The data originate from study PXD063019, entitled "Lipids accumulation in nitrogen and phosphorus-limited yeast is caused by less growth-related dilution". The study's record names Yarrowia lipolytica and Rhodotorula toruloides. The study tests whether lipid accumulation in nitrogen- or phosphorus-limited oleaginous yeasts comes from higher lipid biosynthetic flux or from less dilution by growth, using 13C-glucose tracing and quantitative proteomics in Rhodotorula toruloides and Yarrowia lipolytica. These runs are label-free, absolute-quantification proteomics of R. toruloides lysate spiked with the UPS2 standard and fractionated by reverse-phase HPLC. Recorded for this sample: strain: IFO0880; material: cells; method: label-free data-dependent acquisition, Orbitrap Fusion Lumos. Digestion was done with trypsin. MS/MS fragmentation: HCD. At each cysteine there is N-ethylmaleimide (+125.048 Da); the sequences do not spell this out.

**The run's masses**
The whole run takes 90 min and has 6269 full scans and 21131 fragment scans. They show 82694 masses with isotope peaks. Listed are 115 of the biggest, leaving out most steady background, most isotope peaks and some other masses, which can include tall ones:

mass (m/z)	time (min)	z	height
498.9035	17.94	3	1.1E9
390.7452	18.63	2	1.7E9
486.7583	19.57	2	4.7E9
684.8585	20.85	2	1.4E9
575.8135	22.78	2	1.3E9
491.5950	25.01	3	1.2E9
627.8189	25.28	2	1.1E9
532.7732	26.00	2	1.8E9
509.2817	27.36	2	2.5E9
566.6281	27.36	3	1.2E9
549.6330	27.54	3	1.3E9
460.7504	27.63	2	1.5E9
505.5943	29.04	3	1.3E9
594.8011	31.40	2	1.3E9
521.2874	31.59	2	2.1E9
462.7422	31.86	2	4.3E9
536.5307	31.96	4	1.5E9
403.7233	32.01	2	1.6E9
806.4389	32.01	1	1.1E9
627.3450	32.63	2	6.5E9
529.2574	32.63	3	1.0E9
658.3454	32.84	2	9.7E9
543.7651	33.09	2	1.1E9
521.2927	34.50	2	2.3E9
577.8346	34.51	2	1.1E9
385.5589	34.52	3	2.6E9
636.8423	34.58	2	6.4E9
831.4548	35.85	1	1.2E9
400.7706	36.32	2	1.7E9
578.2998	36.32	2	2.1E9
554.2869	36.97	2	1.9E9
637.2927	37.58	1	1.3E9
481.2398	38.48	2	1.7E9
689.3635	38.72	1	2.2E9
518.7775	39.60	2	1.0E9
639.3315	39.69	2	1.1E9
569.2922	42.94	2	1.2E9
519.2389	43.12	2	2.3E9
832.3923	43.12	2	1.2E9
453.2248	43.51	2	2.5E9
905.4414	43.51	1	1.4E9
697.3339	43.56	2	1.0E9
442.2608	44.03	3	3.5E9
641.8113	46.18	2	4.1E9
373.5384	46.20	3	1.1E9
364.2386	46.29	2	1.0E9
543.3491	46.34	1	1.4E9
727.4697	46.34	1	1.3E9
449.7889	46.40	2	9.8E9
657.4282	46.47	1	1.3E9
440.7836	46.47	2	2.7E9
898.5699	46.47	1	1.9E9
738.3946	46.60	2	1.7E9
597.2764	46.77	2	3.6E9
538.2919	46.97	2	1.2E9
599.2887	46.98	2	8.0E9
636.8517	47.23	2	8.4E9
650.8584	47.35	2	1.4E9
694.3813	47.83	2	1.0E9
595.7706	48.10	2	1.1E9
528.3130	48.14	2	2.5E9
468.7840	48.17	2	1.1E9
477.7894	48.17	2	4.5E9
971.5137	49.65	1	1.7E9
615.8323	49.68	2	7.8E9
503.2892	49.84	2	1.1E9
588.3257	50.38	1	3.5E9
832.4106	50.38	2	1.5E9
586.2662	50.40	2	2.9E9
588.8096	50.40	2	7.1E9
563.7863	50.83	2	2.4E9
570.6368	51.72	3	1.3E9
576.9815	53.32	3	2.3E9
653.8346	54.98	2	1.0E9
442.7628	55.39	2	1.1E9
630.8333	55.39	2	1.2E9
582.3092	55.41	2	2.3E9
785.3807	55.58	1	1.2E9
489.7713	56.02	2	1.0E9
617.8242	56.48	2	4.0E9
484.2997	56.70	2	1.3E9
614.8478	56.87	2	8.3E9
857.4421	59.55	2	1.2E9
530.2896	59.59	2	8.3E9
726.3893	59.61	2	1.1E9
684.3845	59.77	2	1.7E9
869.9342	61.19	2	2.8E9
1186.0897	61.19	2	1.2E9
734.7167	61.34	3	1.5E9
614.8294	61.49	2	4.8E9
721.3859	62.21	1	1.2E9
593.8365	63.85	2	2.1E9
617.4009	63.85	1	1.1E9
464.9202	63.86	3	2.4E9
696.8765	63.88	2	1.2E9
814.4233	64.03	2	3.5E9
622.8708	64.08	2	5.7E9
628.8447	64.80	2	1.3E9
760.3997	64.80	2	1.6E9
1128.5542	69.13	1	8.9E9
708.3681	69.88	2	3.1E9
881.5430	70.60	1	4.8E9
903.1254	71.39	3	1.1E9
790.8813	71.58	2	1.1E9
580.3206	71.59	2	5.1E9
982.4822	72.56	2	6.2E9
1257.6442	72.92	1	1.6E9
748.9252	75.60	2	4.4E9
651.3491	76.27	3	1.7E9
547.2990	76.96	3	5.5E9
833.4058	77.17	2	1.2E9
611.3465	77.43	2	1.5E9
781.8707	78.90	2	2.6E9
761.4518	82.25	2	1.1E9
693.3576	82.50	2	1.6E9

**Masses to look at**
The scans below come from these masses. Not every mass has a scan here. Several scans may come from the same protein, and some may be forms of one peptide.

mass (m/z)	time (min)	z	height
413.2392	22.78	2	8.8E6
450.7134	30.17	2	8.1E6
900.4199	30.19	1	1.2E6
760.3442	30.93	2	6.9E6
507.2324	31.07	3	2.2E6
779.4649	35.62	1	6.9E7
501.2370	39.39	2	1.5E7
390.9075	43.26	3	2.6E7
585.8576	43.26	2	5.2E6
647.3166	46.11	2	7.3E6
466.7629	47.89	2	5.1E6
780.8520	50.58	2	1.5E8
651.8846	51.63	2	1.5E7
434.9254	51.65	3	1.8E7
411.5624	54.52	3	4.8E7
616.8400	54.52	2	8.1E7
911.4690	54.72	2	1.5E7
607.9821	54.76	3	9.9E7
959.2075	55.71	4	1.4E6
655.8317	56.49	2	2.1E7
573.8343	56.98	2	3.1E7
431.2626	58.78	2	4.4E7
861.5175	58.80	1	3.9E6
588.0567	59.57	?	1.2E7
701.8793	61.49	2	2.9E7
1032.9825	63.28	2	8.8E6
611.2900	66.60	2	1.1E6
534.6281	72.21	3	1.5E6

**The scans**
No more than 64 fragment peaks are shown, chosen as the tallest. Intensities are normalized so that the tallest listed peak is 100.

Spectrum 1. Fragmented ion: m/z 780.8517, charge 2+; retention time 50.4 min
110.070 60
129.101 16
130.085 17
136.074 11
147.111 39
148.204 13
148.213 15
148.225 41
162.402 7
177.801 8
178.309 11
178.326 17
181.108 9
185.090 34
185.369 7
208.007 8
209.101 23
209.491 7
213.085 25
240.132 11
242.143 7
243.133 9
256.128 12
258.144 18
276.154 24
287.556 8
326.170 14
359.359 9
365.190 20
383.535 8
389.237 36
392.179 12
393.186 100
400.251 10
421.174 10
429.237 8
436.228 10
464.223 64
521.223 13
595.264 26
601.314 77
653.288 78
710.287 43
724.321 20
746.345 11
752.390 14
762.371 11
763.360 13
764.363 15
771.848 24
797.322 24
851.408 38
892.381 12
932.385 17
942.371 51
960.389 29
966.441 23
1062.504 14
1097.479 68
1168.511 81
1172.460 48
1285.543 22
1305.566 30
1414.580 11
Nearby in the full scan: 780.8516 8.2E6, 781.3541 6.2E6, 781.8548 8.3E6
Matches:
1) [+42.0106]-AAAHAMDSYPDLEK (high)
Fragment assignments:
* 147.111 = y1
* 276.154 = y2
* 389.237 = y3
* 601.314 = y5
* 851.408 = y7
* 966.441 = y8
* 1097.479 = y9
* 1168.511 = y10
* 1305.566 = y11
* 653.288 = y11++
* 724.321 = y13++
* 185.090 = b2
* 256.128 = b3
* 393.186 = b4
* 464.223 = b5
* 595.264 = b6
* 710.287 = b7
* 797.322 = b8
* 960.389 = b9
* 1172.460 = b11
* 1285.543 = b12
* 1414.580 = b13
* 129.101 = y1-H2O
* 130.085 = y1-NH3
* 258.144 = y2-H2O
* 942.371 = b9-H2O
* 365.190 = a4
* 436.228 = a5
* 932.385 = a9
* 771.848 = parent-H2O++
* 181.108 = internal-AH-CO
* 209.101 = internal-AH
* 213.085 = internal-PD
* 243.133 = internal-LE
* 326.170 = internal-PDL
* 110.070 = imm H
* 136.074 = imm Y

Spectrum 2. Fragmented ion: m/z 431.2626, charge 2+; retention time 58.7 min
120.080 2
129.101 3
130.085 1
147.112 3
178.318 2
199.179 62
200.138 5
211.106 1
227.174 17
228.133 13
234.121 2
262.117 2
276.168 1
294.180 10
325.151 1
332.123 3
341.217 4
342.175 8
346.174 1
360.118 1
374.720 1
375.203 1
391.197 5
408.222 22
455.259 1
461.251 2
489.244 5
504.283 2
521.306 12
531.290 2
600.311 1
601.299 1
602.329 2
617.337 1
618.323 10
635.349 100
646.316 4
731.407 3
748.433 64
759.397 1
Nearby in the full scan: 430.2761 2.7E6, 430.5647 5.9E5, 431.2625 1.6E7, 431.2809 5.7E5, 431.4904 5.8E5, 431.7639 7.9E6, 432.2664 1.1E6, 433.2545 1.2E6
Matches:
1) ILNINFK (high)
Fragment assignments:
* 147.112 = y1
* 294.180 = y2
* 408.222 = y3
* 521.306 = y4
* 635.349 = y5
* 748.433 = y6
* 374.720 = y6++
* 227.174 = b2
* 341.217 = b3
* 129.101 = y1-H2O
* 130.085 = y1-NH3
* 276.168 = y2-H2O
* 391.197 = y3-NH3
* 504.283 = y4-NH3
* 618.323 = y5-NH3
* 731.407 = y6-NH3
* 199.179 = a2
* 200.138 = internal-LN-CO
* 228.133 = internal-LN
* 234.121 = internal-NF-CO
* 262.117 = internal-NF
* 342.175 = internal-NIN
* 375.203 = internal-INF
* 455.259 = internal-LNIN
* 489.244 = internal-NINF
* 120.080 = imm F

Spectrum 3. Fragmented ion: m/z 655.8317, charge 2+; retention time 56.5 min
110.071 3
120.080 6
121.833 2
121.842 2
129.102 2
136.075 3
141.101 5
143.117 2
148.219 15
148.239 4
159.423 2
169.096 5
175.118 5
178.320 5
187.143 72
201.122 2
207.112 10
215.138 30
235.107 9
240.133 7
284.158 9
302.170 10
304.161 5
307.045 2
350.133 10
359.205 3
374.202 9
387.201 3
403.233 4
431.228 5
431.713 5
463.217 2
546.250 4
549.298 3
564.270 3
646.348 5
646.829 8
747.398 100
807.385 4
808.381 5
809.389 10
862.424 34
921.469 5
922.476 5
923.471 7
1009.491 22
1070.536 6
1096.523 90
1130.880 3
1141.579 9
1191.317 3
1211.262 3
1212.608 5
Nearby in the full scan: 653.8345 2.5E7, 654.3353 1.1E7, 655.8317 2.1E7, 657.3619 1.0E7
Matches:
1) TLSFDPTSSSLR (high)
Fragment assignments:
* 175.118 = y1
* 549.298 = y5
* 747.398 = y7
* 374.202 = y7++
* 862.424 = y8
* 431.713 = y8++
* 1009.491 = y9
* 1096.523 = y10
* 215.138 = b2
* 302.170 = b3
* 564.270 = b5
* 284.158 = b3-H2O
* 431.228 = b4-H2O
* 546.250 = b5-H2O
* 187.143 = a2
* 646.829 = parent-H2O++
* 201.122 = internal-LS
* 207.112 = internal-SF-CO
* 235.107 = internal-SF
* 350.133 = internal-SFD
* 463.217 = internal-LSFD
* 120.080 = imm F

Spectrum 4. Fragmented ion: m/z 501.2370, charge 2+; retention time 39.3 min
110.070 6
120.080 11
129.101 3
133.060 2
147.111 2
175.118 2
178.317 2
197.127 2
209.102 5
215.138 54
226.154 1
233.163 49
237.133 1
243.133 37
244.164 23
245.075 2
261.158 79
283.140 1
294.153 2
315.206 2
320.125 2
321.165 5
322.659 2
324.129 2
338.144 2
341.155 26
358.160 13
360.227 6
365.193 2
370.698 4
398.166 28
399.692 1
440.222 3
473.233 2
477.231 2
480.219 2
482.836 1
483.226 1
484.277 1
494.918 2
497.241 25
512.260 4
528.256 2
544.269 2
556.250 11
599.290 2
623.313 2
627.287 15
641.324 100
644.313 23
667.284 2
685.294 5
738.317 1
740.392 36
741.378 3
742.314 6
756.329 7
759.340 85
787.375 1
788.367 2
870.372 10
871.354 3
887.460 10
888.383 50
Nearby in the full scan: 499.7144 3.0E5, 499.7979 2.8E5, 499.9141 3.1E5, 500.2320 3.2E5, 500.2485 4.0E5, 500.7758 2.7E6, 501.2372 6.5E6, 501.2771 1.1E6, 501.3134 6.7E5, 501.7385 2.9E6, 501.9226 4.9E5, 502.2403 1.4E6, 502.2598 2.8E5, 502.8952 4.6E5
Matches:
1) IEDFGVHAN (high)
Fragment assignments:
* 133.060 = y1
* 341.155 = y3
* 440.222 = y4
* 497.241 = y5
* 644.313 = y6
* 322.659 = y6++
* 759.340 = y7
* 888.383 = y8
* 243.133 = b2
* 358.160 = b3
* 399.692 = b7++
* 324.129 = y3-NH3
* 480.219 = y5-NH3
* 627.287 = y6-NH3
* 742.314 = y7-NH3
* 870.372 = y8-H2O
* 871.354 = y8-NH3
* 215.138 = a2
* 209.102 = internal-HA
* 237.133 = internal-VH
* 245.075 = internal-ED
* 294.153 = internal-GVH
* 320.125 = internal-DFG
* 365.193 = internal-GVHA
* 110.070 = imm H
* 120.080 = imm F

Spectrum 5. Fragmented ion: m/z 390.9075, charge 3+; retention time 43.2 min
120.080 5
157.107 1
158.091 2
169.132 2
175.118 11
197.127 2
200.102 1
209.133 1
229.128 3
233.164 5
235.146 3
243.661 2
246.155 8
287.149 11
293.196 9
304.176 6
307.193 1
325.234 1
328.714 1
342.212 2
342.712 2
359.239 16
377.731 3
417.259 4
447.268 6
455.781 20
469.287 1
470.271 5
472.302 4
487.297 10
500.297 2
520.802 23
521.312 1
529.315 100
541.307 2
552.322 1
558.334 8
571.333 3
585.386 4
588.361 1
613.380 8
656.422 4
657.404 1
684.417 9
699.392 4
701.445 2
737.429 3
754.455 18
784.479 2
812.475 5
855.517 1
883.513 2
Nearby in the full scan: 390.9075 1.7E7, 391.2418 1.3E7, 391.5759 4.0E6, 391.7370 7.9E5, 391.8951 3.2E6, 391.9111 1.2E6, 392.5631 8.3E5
Matches:
1) IFRPVAQLAR (high)
Fragment assignments:
* 175.118 = y1
* 246.155 = y2
* 359.239 = y3
* 487.297 = y4
* 558.334 = y5
* 657.404 = y6
* 754.455 = y7
* 377.731 = y7++
* 455.781 = y8++
* 529.315 = y9++
* 417.259 = b3
* 209.133 = b3++
* 613.380 = b5
* 307.193 = b5++
* 684.417 = b6
* 342.712 = b6++
* 812.475 = b7
* 157.107 = y1-H2O
* 158.091 = y1-NH3
* 229.128 = y2-NH3
* 342.212 = y3-NH3
* 469.287 = y4-H2O
* 470.271 = y4-NH3
* 541.307 = y5-NH3
* 737.429 = y7-NH3
* 447.268 = y8-NH3++
* 520.802 = y9-NH3++
* 233.164 = a2
* 585.386 = a5
* 656.422 = a6
* 784.479 = a7
* 169.132 = internal-PV-CO
* 197.127 = internal-PV
* 200.102 = internal-AQ
* 304.176 = internal-FR
* 500.297 = internal-FRPV
* 120.080 = imm F

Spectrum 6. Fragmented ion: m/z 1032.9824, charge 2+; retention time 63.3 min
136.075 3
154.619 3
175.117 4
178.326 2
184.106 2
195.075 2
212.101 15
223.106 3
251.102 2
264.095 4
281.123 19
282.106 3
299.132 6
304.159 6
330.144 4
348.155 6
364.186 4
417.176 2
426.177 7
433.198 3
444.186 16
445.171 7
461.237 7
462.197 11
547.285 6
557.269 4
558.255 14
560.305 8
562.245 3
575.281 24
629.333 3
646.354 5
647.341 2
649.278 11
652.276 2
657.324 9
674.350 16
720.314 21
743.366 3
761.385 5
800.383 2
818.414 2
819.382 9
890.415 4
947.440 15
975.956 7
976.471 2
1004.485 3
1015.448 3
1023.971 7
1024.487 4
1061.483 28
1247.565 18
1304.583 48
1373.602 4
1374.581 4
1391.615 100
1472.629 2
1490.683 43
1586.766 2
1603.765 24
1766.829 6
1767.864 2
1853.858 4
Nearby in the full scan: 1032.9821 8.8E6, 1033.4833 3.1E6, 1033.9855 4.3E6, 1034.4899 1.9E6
Matches:
1) NPSYLVSGWNGAVASEEER (high)
Fragment assignments:
* 175.117 = y1
* 304.159 = y2
* 433.198 = y3
* 562.245 = y4
* 649.278 = y5
* 720.314 = y6
* 819.382 = y7
* 890.415 = y8
* 947.440 = y9
* 1061.483 = y10
* 1247.565 = y11
* 1304.583 = y12
* 1391.615 = y13
* 1490.683 = y14
* 1603.765 = y15
* 1766.829 = y16
* 1853.858 = y17
* 975.956 = y18++
* 212.101 = b2
* 299.132 = b3
* 462.197 = b4
* 575.281 = b5
* 674.350 = b6
* 761.385 = b7
* 1004.485 = b9
* 1373.602 = y13-H2O
* 1374.581 = y13-NH3
* 195.075 = b2-NH3
* 281.123 = b3-H2O
* 282.106 = b3-NH3
* 444.186 = b4-H2O
* 445.171 = b4-NH3
* 557.269 = b5-H2O
* 558.255 = b5-NH3
* 657.324 = b6-NH3
* 743.366 = b7-H2O
* 184.106 = a2
* 547.285 = a5
* 646.354 = a6
* 1023.971 = parent-H2O++
* 223.106 = internal-SY-CO
* 251.102 = internal-SY
* 330.144 = internal-PSY-H2O
* 348.155 = internal-PSY
* 364.186 = internal-SYL
* 461.237 = internal-PSYL
* 560.305 = internal-PSYLV
* 647.341 = internal-PSYLVS
* 136.075 = imm Y

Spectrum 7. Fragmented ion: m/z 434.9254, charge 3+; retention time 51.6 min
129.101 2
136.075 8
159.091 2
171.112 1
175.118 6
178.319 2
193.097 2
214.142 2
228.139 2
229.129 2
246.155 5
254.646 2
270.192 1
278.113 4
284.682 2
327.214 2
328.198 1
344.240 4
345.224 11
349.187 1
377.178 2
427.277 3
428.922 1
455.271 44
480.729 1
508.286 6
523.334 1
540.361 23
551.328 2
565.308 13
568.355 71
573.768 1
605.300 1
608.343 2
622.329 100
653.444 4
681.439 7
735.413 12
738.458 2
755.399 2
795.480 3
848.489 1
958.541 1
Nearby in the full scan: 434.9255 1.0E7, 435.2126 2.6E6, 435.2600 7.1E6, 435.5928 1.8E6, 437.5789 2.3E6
Matches:
1) RLGQLLGGYVAR (high)
Fragment assignments:
* 175.118 = y1
* 246.155 = y2
* 345.224 = y3
* 508.286 = y4
* 254.646 = y4++
* 565.308 = y5
* 622.329 = y6
* 735.413 = y7
* 848.489 = y8
* 270.192 = b2
* 327.214 = b3
* 455.271 = b4
* 228.139 = b4++
* 568.355 = b5
* 284.682 = b5++
* 681.439 = b6
* 738.458 = b7
* 795.480 = b8
* 958.541 = b9
* 229.129 = y2-NH3
* 328.198 = y3-NH3
* 605.300 = y6-NH3
* 551.328 = b5-NH3
* 427.277 = a4
* 540.361 = a5
* 653.444 = a6
* 428.922 = parent-H2O+++
* 171.112 = internal-LG
* 278.113 = internal-GGY
* 377.178 = internal-GGYV
* 136.075 = imm Y

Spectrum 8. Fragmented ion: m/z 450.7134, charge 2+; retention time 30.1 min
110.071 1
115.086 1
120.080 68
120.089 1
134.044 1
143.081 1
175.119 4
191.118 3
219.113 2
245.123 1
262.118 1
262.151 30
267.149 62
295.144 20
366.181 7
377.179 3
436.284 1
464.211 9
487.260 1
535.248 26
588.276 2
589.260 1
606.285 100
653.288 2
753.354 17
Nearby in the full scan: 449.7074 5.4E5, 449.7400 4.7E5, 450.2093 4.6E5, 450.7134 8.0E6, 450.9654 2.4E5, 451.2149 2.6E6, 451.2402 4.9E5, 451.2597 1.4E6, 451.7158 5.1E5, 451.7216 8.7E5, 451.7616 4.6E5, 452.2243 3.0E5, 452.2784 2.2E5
Matches:
1) FFAASDSR (high)
Fragment assignments:
* 175.119 = y1
* 262.151 = y2
* 377.179 = y3
* 464.211 = y4
* 535.248 = y5
* 606.285 = y6
* 753.354 = y7
* 295.144 = b2
* 366.181 = b3
* 245.123 = y2-NH3
* 588.276 = y6-H2O
* 589.260 = y6-NH3
* 267.149 = a2
* 115.086 = internal-AA-CO
* 143.081 = internal-AA
* 191.118 = internal-FA-CO
* 219.113 = internal-FA
* 120.080 = imm F

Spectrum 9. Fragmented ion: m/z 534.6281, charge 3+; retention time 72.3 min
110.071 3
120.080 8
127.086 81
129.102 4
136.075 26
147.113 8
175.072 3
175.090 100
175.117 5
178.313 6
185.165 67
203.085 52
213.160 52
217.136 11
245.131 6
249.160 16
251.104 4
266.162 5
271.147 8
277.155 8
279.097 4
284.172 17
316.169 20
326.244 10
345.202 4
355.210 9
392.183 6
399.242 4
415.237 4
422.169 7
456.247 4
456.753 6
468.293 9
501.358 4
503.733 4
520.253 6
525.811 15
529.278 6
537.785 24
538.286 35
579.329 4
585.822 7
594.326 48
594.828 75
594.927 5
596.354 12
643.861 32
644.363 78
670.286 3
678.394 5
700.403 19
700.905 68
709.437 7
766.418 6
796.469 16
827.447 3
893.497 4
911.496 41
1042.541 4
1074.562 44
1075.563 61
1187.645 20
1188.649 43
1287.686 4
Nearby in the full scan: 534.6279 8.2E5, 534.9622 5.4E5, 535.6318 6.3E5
Matches:
1) AMIVLYDSLQLAHK (high)
Fragment assignments:
* 147.113 = y1
* 284.172 = y2
* 355.210 = y3
* 468.293 = y4
* 596.354 = y5
* 709.437 = y6
* 796.469 = y7
* 911.496 = y8
* 456.247 = y8++
* 1074.562 = y9
* 537.785 = y9++
* 1187.645 = y10
* 594.326 = y10++
* 643.861 = y11++
* 700.403 = y12++
* 203.085 = b2
* 316.169 = b3
* 415.237 = b4
* 129.102 = y1-H2O
* 266.162 = y2-H2O
* 579.329 = y5-NH3
* 175.090 = a2
* 185.165 = internal-IV-CO
* 213.160 = internal-IV
* 217.136 = internal-MI-CO
* 245.131 = internal-MI
* 249.160 = internal-LY-CO
* 251.104 = internal-YD-CO
* 277.155 = internal-LY
* 279.097 = internal-YD
* 326.244 = internal-IVL
* 392.183 = internal-LYD
* 110.071 = imm H
* 136.075 = imm Y

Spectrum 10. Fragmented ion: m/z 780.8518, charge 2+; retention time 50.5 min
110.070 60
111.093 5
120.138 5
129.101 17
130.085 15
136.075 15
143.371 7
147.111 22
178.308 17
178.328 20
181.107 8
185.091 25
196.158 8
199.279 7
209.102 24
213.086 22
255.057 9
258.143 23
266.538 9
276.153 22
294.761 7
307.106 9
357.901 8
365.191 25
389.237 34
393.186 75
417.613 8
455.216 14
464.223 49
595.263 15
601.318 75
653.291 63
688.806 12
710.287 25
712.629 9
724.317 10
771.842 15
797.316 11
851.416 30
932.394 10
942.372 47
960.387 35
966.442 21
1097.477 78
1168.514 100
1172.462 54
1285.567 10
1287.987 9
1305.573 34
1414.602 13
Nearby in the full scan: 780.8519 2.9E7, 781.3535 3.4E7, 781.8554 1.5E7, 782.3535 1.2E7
The same precursor as scan 1 and at about the same time. Shared peaks include that scan's y5, y7, y8, y9, y10, y11, y11++ and y13++.
Matches:
1) [+42.0106]-AAAHAMDSYPDLEK (high)
Fragment assignments:
* 147.111 = y1
* 276.153 = y2
* 389.237 = y3
* 601.318 = y5
* 851.416 = y7
* 966.442 = y8
* 1097.477 = y9
* 1168.514 = y10
* 1305.573 = y11
* 653.291 = y11++
* 688.806 = y12++
* 724.317 = y13++
* 185.091 = b2
* 393.186 = b4
* 464.223 = b5
* 595.263 = b6
* 710.287 = b7
* 797.316 = b8
* 960.387 = b9
* 1172.462 = b11
* 1285.567 = b12
* 1414.602 = b13
* 129.101 = y1-H2O
* 130.085 = y1-NH3
* 258.143 = y2-H2O
* 942.372 = b9-H2O
* 365.191 = a4
* 932.394 = a9
* 771.842 = parent-H2O++
* 181.107 = internal-AH-CO
* 209.102 = internal-AH
* 213.086 = internal-PD
* 110.070 = imm H
* 136.075 = imm Y

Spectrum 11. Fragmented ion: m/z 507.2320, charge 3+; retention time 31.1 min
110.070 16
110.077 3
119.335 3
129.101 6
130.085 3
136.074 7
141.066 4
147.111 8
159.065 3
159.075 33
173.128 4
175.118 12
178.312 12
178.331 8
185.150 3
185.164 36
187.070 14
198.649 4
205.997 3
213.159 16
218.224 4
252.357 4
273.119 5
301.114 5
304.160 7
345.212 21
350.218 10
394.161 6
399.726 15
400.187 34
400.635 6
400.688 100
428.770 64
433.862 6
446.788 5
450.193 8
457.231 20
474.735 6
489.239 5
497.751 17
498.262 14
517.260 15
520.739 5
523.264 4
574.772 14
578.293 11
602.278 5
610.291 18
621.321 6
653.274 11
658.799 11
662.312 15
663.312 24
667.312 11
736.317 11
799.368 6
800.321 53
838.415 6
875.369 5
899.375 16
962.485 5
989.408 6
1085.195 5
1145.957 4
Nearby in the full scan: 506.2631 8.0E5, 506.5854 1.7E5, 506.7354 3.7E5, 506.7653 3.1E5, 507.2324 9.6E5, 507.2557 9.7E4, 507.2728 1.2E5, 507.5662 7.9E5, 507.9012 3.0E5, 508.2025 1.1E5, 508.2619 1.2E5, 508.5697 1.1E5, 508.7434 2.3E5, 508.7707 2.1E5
Matches:
1) DANADAM[+15.9949]SHFVPTK (high)
Fragment assignments:
* 147.111 = y1
* 345.212 = y3
* 517.260 = y9++
* 574.772 = y10++
* 610.291 = y11++
* 667.312 = y12++
* 187.070 = b2
* 301.114 = b3
* 129.101 = y1-H2O
* 130.085 = y1-NH3
* 578.293 = y11-CH4SO++
* 658.799 = y12-NH3++
* 159.075 = a2
* 273.119 = a3
* 110.070 = imm H

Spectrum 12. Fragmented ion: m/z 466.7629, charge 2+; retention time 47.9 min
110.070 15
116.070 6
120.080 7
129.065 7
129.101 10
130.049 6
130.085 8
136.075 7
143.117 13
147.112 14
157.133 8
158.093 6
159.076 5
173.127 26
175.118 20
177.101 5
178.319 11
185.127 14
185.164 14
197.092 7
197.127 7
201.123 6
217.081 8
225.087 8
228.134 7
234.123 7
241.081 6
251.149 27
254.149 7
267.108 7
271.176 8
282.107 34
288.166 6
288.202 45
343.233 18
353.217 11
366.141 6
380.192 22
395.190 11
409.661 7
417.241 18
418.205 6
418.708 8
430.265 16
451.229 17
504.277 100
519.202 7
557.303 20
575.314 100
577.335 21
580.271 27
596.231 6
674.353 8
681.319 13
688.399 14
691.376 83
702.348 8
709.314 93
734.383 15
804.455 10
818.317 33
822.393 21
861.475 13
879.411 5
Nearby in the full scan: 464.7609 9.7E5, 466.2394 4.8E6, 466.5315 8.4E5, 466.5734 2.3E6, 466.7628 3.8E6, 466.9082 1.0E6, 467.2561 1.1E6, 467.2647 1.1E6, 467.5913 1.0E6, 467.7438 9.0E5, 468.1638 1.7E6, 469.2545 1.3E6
Matches:
1) AGINFSPVK (high)
Fragment assignments:
* 147.112 = y1
* 343.233 = y3
* 430.265 = y4
* 577.335 = y5
* 691.376 = y6
* 804.455 = y7
* 861.475 = y8
* 129.065 = b2
* 129.101 = y1-H2O
* 130.085 = y1-NH3
* 674.353 = y6-NH3
* 120.080 = imm F

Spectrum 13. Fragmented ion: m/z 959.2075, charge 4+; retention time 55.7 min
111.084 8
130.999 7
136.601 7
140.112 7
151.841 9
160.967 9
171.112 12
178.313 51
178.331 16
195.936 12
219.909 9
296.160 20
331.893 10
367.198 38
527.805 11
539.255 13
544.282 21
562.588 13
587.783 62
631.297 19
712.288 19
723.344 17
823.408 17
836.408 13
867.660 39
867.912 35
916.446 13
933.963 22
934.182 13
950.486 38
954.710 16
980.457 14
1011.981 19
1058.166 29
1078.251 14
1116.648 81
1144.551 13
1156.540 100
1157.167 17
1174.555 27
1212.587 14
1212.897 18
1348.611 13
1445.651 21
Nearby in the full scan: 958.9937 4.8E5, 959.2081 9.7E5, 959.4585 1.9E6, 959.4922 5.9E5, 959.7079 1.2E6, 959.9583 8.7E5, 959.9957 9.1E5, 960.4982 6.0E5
Matches:
1) TPPAPPTPPGQPHTTYQSFADLSPSSPPPHSN[+0.9840]GSPGAR (fairly high)
Fragment assignments:
* 544.282 = y6
* 980.457 = y10
* 539.255 = y11++
* 1174.555 = y12
* 587.783 = y12++
* 631.297 = y13++
* 1348.611 = y14
* 1445.651 = y15
* 723.344 = y15++
* 823.408 = y17++
* 916.446 = y19++
* 1058.166 = y31+++
* 1156.540 = y34+++
* 1212.587 = y36+++
* 296.160 = b3
* 367.198 = b4
* 171.112 = a2
* 954.710 = parent-H2O++++

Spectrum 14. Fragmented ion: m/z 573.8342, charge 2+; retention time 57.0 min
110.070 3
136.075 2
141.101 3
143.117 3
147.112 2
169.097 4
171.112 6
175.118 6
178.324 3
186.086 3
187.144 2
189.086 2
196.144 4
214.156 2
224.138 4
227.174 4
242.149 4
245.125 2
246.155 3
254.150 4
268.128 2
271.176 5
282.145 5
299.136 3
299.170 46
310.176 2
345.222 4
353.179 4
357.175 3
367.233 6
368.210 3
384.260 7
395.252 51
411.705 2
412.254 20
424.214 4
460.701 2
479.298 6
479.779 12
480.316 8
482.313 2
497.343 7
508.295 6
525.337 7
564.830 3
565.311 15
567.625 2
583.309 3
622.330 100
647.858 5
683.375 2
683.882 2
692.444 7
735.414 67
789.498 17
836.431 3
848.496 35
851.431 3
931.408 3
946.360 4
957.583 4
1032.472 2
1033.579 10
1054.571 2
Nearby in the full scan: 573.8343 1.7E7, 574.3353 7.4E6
Compared with scan 7, the neutral mass is about 156.10 Da lighter. Shared peaks include scan 7's y1, y2, y3, y5, y6, y7 and y8. Shifted by that mass: scan 7's b3 to 171.112 (b2 here), b4 to 299.170 (b3 here), b5 to 412.254 (b4 here), b6 to 525.337 (b5 here).
Matches:
1) LGQLLGGYVAR (high)
Fragment assignments:
* 175.118 = y1
* 246.155 = y2
* 345.222 = y3
* 565.311 = y5
* 622.330 = y6
* 735.414 = y7
* 368.210 = y7++
* 848.496 = y8
* 1033.579 = y10
* 171.112 = b2
* 299.170 = b3
* 412.254 = b4
* 525.337 = b5
* 282.145 = b3-NH3
* 143.117 = a2
* 271.176 = a3
* 384.260 = a4
* 497.343 = a5
* 564.830 = parent-H2O++
* 186.086 = internal-GQ
* 214.156 = internal-QL-CO
* 227.174 = internal-LL
* 242.149 = internal-QL
* 136.075 = imm Y

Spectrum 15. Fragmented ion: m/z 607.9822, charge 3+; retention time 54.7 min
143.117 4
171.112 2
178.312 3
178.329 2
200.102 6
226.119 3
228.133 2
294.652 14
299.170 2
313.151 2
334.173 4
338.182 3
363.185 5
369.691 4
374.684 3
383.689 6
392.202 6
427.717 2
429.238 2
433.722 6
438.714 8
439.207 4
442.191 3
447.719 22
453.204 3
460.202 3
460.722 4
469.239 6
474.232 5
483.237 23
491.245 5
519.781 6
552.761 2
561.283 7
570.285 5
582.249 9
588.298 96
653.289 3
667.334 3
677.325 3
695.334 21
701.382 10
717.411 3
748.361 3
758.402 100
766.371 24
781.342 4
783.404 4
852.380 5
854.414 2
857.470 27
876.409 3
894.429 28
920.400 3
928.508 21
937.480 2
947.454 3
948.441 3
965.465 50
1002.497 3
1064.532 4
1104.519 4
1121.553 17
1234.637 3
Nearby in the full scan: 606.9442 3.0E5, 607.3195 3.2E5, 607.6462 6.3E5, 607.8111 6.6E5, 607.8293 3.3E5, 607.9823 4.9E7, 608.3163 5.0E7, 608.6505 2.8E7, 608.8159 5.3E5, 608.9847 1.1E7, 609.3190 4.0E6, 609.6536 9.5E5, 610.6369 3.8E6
Matches:
1) TVHDEIAQAVGLPGASEK (high)
Fragment assignments:
* 363.185 = y3
* 491.245 = y5
* 588.298 = y6
* 294.652 = y6++
* 701.382 = y7
* 758.402 = y8
* 857.470 = y9
* 429.238 = y9++
* 928.508 = y10
* 338.182 = b3
* 453.204 = b4
* 582.249 = b5
* 695.334 = b6
* 766.371 = b7
* 383.689 = b7++
* 894.429 = b8
* 447.719 = b8++
* 965.465 = b9
* 483.237 = b9++
* 1064.532 = b10
* 1121.553 = b11
* 561.283 = b11++
* 1234.637 = b12
* 570.285 = y6-H2O
* 519.781 = y11-H2O++
* 677.325 = b6-H2O
* 748.361 = b7-H2O
* 374.684 = b7-H2O++
* 438.714 = b8-H2O++
* 439.207 = b8-NH3++
* 947.454 = b9-H2O
* 948.441 = b9-NH3
* 474.232 = b9-H2O++
* 1104.519 = b11-NH3
* 143.117 = internal-AV-CO
* 171.112 = internal-AV
* 200.102 = internal-AQ
* 226.119 = internal-PGA
* 228.133 = internal-AVG
* 299.170 = internal-QAV
* 313.151 = internal-PGAS
* 442.191 = internal-PGASE

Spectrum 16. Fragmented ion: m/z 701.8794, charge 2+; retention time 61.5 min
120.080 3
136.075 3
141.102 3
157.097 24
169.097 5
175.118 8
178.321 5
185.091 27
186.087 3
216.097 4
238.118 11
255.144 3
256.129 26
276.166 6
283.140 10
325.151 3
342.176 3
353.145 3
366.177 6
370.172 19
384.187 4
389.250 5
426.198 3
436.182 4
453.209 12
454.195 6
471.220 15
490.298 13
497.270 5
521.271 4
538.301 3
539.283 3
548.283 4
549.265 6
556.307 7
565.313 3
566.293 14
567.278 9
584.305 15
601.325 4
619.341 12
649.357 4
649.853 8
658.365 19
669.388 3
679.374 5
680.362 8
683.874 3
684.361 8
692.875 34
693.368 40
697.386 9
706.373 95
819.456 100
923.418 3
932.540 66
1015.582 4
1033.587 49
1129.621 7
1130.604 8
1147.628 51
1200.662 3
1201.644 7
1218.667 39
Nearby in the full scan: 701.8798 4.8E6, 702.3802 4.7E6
Matches:
1) SPANTLISETLTR (high)
Fragment assignments:
* 175.118 = y1
* 276.166 = y2
* 389.250 = y3
* 490.298 = y4
* 619.341 = y5
* 706.373 = y6
* 819.456 = y7
* 932.540 = y8
* 1033.587 = y9
* 1147.628 = y10
* 1218.667 = y11
* 658.365 = y12++
* 185.091 = b2
* 256.129 = b3
* 370.172 = b4
* 471.220 = b5
* 584.305 = b6
* 697.386 = b7
* 601.325 = y5-H2O
* 1015.582 = y9-H2O
* 1129.621 = y10-H2O
* 1130.604 = y10-NH3
* 565.313 = y10-H2O++
* 1200.662 = y11-H2O
* 1201.644 = y11-NH3
* 649.357 = y12-H2O++
* 649.853 = y12-NH3++
* 238.118 = b3-H2O
* 353.145 = b4-NH3
* 453.209 = b5-H2O
* 454.195 = b5-NH3
* 566.293 = b6-H2O
* 567.278 = b6-NH3
* 679.374 = b7-H2O
* 680.362 = b7-NH3
* 157.097 = a2
* 342.176 = a4
* 556.307 = a6
* 669.388 = a7
* 692.875 = parent-H2O++
* 693.368 = parent-NH3++
* 141.102 = internal-PA-CO
* 169.097 = internal-PA
* 186.087 = internal-AN
* 216.097 = internal-NT
* 283.140 = internal-PAN
* 384.187 = internal-PANT
* 497.270 = internal-PANTL

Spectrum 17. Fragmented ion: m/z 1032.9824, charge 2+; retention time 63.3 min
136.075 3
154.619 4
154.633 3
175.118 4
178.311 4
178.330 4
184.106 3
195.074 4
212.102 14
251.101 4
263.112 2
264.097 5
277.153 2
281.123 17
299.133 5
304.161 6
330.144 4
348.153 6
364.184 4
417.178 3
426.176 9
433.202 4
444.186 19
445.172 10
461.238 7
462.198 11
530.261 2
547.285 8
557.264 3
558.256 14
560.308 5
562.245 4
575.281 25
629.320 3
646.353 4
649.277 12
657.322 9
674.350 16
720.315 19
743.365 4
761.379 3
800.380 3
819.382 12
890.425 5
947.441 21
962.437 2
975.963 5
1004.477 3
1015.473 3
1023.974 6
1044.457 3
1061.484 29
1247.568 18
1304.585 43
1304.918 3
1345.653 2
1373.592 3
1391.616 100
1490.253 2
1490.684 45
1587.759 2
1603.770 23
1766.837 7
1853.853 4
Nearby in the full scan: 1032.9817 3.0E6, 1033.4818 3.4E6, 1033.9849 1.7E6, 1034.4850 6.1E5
The same precursor as scan 6 and at about the same time. The peaks in common include scan 6's y11, y12, y13, y14, y15, y16, y17 and y18++.
Matches:
1) NPSYLVSGWNGAVASEEER (high)
Fragment assignments:
* 175.118 = y1
* 304.161 = y2
* 433.202 = y3
* 562.245 = y4
* 649.277 = y5
* 720.315 = y6
* 819.382 = y7
* 890.425 = y8
* 947.441 = y9
* 1061.484 = y10
* 1247.568 = y11
* 1304.585 = y12
* 1391.616 = y13
* 1490.684 = y14
* 1603.770 = y15
* 1766.837 = y16
* 1853.853 = y17
* 975.963 = y18++
* 212.102 = b2
* 299.133 = b3
* 462.198 = b4
* 575.281 = b5
* 674.350 = b6
* 761.379 = b7
* 1004.477 = b9
* 1345.653 = b13
* 1044.457 = y10-NH3
* 195.074 = b2-NH3
* 281.123 = b3-H2O
* 444.186 = b4-H2O
* 445.172 = b4-NH3
* 558.256 = b5-NH3
* 657.322 = b6-NH3
* 743.365 = b7-H2O
* 184.106 = a2
* 547.285 = a5
* 646.353 = a6
* 1023.974 = parent-H2O++
* 251.101 = internal-SY
* 277.153 = internal-YL
* 330.144 = internal-PSY-H2O
* 348.153 = internal-PSY
* 364.184 = internal-SYL
* 461.238 = internal-PSYL
* 560.308 = internal-PSYLV
* 136.075 = imm Y

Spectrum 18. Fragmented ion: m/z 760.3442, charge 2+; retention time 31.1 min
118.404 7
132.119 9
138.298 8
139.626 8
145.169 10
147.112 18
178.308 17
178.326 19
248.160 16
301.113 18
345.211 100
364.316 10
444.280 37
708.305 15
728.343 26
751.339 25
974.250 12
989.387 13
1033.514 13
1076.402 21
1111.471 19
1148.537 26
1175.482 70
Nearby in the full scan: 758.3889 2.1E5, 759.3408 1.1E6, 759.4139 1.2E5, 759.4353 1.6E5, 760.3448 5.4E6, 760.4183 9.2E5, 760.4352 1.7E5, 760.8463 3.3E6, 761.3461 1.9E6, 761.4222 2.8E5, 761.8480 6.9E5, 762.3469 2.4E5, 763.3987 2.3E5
Same neutral mass as scan 11, at another charge and at about the same time. The peaks in common include that scan's b3, y1 and y3.
Matches:
1) DANADAM[+15.9949]SHFVPTK (high)
Fragment assignments:
* 147.112 = y1
* 248.160 = y2
* 345.211 = y3
* 444.280 = y4
* 1033.514 = y9
* 1148.537 = y10
* 301.113 = b3
* 1076.402 = b10
* 1175.482 = b11
* 1111.471 = b11-CH4SO
* 728.343 = parent-CH4SO++
* 751.339 = parent-H2O++

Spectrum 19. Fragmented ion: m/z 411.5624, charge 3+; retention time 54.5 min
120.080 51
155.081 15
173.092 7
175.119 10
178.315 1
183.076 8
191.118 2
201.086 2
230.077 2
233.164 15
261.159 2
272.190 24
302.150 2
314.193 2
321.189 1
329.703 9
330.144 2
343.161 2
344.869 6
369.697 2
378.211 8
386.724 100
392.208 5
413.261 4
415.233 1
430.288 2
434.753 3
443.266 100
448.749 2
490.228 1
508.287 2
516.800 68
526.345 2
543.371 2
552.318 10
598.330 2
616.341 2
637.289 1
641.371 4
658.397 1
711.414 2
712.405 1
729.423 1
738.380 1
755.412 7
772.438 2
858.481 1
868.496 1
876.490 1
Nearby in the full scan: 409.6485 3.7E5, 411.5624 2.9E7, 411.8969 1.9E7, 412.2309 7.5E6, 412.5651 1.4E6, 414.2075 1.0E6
Matches:
1) FLQEGDIVRR (high)
Fragment assignments:
* 175.119 = y1
* 430.288 = y3
* 543.371 = y4
* 272.190 = y4++
* 658.397 = y5
* 329.703 = y5++
* 261.159 = b2
* 314.193 = y2-NH3
* 413.261 = y3-NH3
* 526.345 = y4-NH3
* 641.371 = y5-NH3
* 321.189 = y5-NH3++
* 233.164 = a2
* 120.080 = imm F

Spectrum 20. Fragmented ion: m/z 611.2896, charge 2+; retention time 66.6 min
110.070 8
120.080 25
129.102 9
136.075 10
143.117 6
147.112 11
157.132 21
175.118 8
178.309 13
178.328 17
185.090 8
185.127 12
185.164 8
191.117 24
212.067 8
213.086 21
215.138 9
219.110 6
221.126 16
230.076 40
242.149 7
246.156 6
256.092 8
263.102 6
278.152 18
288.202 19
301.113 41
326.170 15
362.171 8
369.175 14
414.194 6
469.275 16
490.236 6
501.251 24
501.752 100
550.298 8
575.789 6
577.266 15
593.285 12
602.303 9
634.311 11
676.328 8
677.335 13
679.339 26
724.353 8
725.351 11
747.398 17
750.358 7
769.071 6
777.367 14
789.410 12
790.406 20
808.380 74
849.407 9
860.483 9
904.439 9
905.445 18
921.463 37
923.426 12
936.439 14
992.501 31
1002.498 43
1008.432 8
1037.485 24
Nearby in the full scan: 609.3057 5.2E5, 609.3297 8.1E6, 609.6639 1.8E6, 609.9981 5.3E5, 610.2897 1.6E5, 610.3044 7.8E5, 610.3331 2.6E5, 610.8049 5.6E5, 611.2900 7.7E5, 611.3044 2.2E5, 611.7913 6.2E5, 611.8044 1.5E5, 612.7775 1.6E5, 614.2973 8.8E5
Matches:
1) DNALEEFDLR (high)
Fragment assignments:
* 175.118 = y1
* 288.202 = y2
* 550.298 = y4
* 679.339 = y5
* 808.380 = y6
* 921.463 = y7
* 992.501 = y8
* 230.076 = b2
* 301.113 = b3
* 414.194 = b4
* 904.439 = y7-NH3
* 212.067 = b2-H2O
* 120.080 = imm F
Probable co-eluting peptide: FDVIIVDTSGR (2+), giving b2 263.102, b3 362.171, y6 634.311, y7 747.398, y8 860.483

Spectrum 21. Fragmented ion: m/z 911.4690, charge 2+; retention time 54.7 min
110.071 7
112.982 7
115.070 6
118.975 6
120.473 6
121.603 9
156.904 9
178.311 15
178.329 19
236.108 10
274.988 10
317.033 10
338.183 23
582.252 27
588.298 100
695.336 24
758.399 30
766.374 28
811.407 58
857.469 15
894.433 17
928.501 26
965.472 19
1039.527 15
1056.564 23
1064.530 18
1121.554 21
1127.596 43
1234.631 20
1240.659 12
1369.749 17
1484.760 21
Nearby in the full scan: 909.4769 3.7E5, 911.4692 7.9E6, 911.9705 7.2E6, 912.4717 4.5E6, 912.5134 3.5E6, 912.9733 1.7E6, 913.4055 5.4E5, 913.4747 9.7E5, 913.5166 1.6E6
The same neutral mass as scan 15, at another charge and at about the same time. The peaks in common include scan 15's b9, b10, b11, b12, y6, y8, y9 and y10.
Matches:
1) TVHDEIAQAVGLPGASEK (high)
Fragment assignments:
* 588.298 = y6
* 758.399 = y8
* 857.469 = y9
* 928.501 = y10
* 1056.564 = y11
* 1127.596 = y12
* 1369.749 = y14
* 1484.760 = y15
* 811.407 = y16++
* 338.183 = b3
* 582.252 = b5
* 695.336 = b6
* 766.374 = b7
* 894.433 = b8
* 965.472 = b9
* 1064.530 = b10
* 1121.554 = b11
* 1234.631 = b12
* 1039.527 = y11-NH3
* 110.071 = imm H

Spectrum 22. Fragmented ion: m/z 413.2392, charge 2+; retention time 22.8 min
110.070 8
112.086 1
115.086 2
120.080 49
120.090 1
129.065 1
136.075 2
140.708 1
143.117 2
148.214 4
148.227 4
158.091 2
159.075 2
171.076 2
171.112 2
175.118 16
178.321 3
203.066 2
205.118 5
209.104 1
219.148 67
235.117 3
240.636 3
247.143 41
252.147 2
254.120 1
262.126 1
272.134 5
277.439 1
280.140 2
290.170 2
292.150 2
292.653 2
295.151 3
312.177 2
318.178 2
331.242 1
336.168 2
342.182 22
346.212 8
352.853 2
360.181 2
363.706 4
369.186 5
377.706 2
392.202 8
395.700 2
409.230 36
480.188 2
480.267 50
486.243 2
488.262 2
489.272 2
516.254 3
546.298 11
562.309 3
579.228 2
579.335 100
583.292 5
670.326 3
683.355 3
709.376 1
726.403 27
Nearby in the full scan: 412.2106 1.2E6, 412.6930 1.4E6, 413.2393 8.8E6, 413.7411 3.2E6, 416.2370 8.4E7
Matches:
1) VFVAPHR (high)
Fragment assignments:
* 175.118 = y1
* 312.177 = y2
* 409.230 = y3
* 480.267 = y4
* 240.636 = y4++
* 579.335 = y5
* 290.170 = y5++
* 726.403 = y6
* 363.706 = y6++
* 247.143 = b2
* 346.212 = b3
* 158.091 = y1-NH3
* 295.151 = y2-NH3
* 392.202 = y3-NH3
* 562.309 = y5-NH3
* 709.376 = y6-NH3
* 219.148 = a2
* 143.117 = internal-VA-CO
* 171.112 = internal-VA
* 235.117 = internal-PH
* 318.178 = internal-FVA
* 110.070 = imm H
* 112.086 = imm R-NH3
* 120.080 = imm F
Probable co-eluting peptide: RDPFSDASTSPSHSR (4+), giving b2 272.134, b3 369.186, y4 486.243, b4 516.254, y5 583.292, y6 670.326

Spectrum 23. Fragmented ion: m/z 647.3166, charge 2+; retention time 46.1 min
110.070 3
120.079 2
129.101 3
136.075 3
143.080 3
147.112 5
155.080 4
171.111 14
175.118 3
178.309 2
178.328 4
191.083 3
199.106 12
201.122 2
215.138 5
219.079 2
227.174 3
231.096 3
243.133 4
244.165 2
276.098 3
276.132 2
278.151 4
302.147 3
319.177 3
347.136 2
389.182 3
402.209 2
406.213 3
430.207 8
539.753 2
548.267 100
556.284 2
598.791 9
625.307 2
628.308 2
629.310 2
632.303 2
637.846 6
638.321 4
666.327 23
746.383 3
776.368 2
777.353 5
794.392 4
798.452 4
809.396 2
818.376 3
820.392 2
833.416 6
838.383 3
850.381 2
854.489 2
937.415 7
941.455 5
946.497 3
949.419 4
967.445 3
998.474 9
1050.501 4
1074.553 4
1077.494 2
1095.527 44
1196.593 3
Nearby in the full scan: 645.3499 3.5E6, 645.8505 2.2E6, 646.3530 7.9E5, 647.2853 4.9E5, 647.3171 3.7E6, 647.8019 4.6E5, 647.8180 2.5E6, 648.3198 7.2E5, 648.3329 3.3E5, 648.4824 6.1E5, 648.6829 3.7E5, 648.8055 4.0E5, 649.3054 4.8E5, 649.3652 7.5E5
Matches:
1) PTPGFQPYQMK (high)
Fragment assignments:
* 147.112 = y1
* 278.151 = y2
* 406.213 = y3
* 666.327 = y5
* 794.392 = y6
* 941.455 = y7
* 998.474 = y8
* 1095.527 = y9
* 548.267 = y9++
* 1196.593 = y10
* 598.791 = y10++
* 199.106 = b2
* 628.308 = b6
* 129.101 = y1-H2O
* 389.182 = y3-NH3
* 777.353 = y6-NH3
* 539.753 = y9-NH3++
* 171.111 = a2
* 638.321 = parent-H2O++
* 155.080 = internal-PG
* 276.132 = internal-FQ
* 302.147 = internal-PGF
* 430.207 = internal-PGFQ
* 120.079 = imm F
* 136.075 = imm Y

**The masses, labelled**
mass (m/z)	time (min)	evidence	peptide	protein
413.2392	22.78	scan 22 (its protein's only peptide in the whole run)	VFVAPHR	BY PROTMAP: gi|472582588|gb|EMS20266.1| translocation protein SEC63 [Rhodosporidium toruloides NP11] gi|647399092|emb|CDR43531.1| RHTO0S08e02718g1_1 [Rhodosporidium toruloides] (A0A0K3CEI6) (rests on one peptide)
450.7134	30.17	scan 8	FFAASDSR	Glutathione hydrolase (A0A0K3CRJ7)
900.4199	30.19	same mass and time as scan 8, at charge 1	FFAASDSR	Glutathione hydrolase (A0A0K3CRJ7)
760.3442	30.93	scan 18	DANADAM[+15.9949]SHFVPTK	Pre-mRNA-splicing factor CEF1 (A0A0K3CFY4)
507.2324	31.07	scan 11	DANADAM[+15.9949]SHFVPTK	Pre-mRNA-splicing factor CEF1 (A0A0K3CFY4)
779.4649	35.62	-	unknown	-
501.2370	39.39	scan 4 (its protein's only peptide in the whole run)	IEDFGVHAN	COP9 signalosome complex subunit 5 (A0A0K3CIH9) (rests on one peptide)
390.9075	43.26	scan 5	IFRPVAQLAR	Glutathione hydrolase (A0A0K3CRJ7)
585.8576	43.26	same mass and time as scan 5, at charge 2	IFRPVAQLAR	Glutathione hydrolase (A0A0K3CRJ7)
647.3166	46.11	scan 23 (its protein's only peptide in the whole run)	PTPGFQPYQMK	sterol 22-desaturase (A0A2S9ZWG3) (rests on one peptide)
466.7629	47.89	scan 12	AGINFSPVK	RHTO0S02e06084g1_1 (A0A061APR7)
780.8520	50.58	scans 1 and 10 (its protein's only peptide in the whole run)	[+42.0106]-AAAHAMDSYPDLEK	BY PROTMAP: gi|472584091|gb|EMS21697.1| amino acid transmembrane transporter [Rhodosporidium toruloides NP11] gi|647394586|emb|CDR35817.1| RHTO0S01e07734g1_1 [Rhodosporidium toruloides] (A0A0K3CQ72) (rests on one peptide)
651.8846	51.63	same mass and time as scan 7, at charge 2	RLGQLLGGYVAR	Pre-mRNA-splicing factor CEF1 (A0A0K3CFY4)
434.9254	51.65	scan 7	RLGQLLGGYVAR	Pre-mRNA-splicing factor CEF1 (A0A0K3CFY4)
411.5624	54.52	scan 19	FLQEGDIVRR	Glutathione hydrolase (A0A0K3CRJ7)
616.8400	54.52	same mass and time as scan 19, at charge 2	FLQEGDIVRR	Glutathione hydrolase (A0A0K3CRJ7)
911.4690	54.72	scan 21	TVHDEIAQAVGLPGASEK	Pre-mRNA-splicing factor CEF1 (A0A0K3CFY4)
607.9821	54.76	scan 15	TVHDEIAQAVGLPGASEK	Pre-mRNA-splicing factor CEF1 (A0A0K3CFY4)
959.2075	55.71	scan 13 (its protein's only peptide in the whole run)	TPPAPPTPPGQPHTTYQSFADLSPSSPPPHSN[+0.9840]GSPGAR	MFS general substrate transporter (A0A2S9ZYU7) (rests on one peptide)
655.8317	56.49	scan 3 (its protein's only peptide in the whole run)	TLSFDPTSSSLR	Lactonase, 7-bladed beta-propeller-domain containing protein (A0A0K3CI89) (rests on one peptide)
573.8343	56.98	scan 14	LGQLLGGYVAR	Pre-mRNA-splicing factor CEF1 (A0A0K3CFY4)
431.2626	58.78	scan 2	ILNINFK	RHTO0S02e06084g1_1 (A0A061APR7)
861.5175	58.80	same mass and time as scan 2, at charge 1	ILNINFK	RHTO0S02e06084g1_1 (A0A061APR7)
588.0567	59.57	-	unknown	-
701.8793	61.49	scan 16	SPANTLISETLTR	DNA polymerase epsilon catalytic subunit (A0A0K3CL53)
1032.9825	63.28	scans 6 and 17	NPSYLVSGWNGAVASEEER	Glutathione hydrolase (A0A0K3CRJ7)
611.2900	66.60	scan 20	DNALEEFDLR	DNA polymerase epsilon catalytic subunit (A0A0K3CL53)
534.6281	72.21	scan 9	AMIVLYDSLQLAHK	DNA polymerase epsilon catalytic subunit (A0A0K3CL53)

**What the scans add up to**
- Scans 2 and 12: 2 peptides of RHTO0S02e06084g1_1 (RHTO0S_02e06084g, A0A061APR7). These scans cover residues 315-321 and 433-441 of its 604 residues.
- Scans 5, 6, 8, 17 and 19: 4 peptides of Glutathione hydrolase (FGENESH: predicted gene_11.133, A0A0K3CRJ7). These scans cover residues 153-171, 307-316, 363-372 and 714-721 of its 729 residues.
- Scans 7, 11, 14, 15, 18 and 21: 4 peptides of Pre-mRNA-splicing factor CEF1 (FGENESH: predicted gene_3.423, A0A0K3CFY4). These scans cover residues 280-293, 643-660 and 732-743 of its 838 residues.
- Scans 9, 16 and 20: 3 peptides of DNA polymerase epsilon catalytic subunit (FGENESH: predicted gene_10.120, A0A0K3CL53). These scans cover residues 836-849, 1152-1161 and 2015-2027 of its 2246 residues.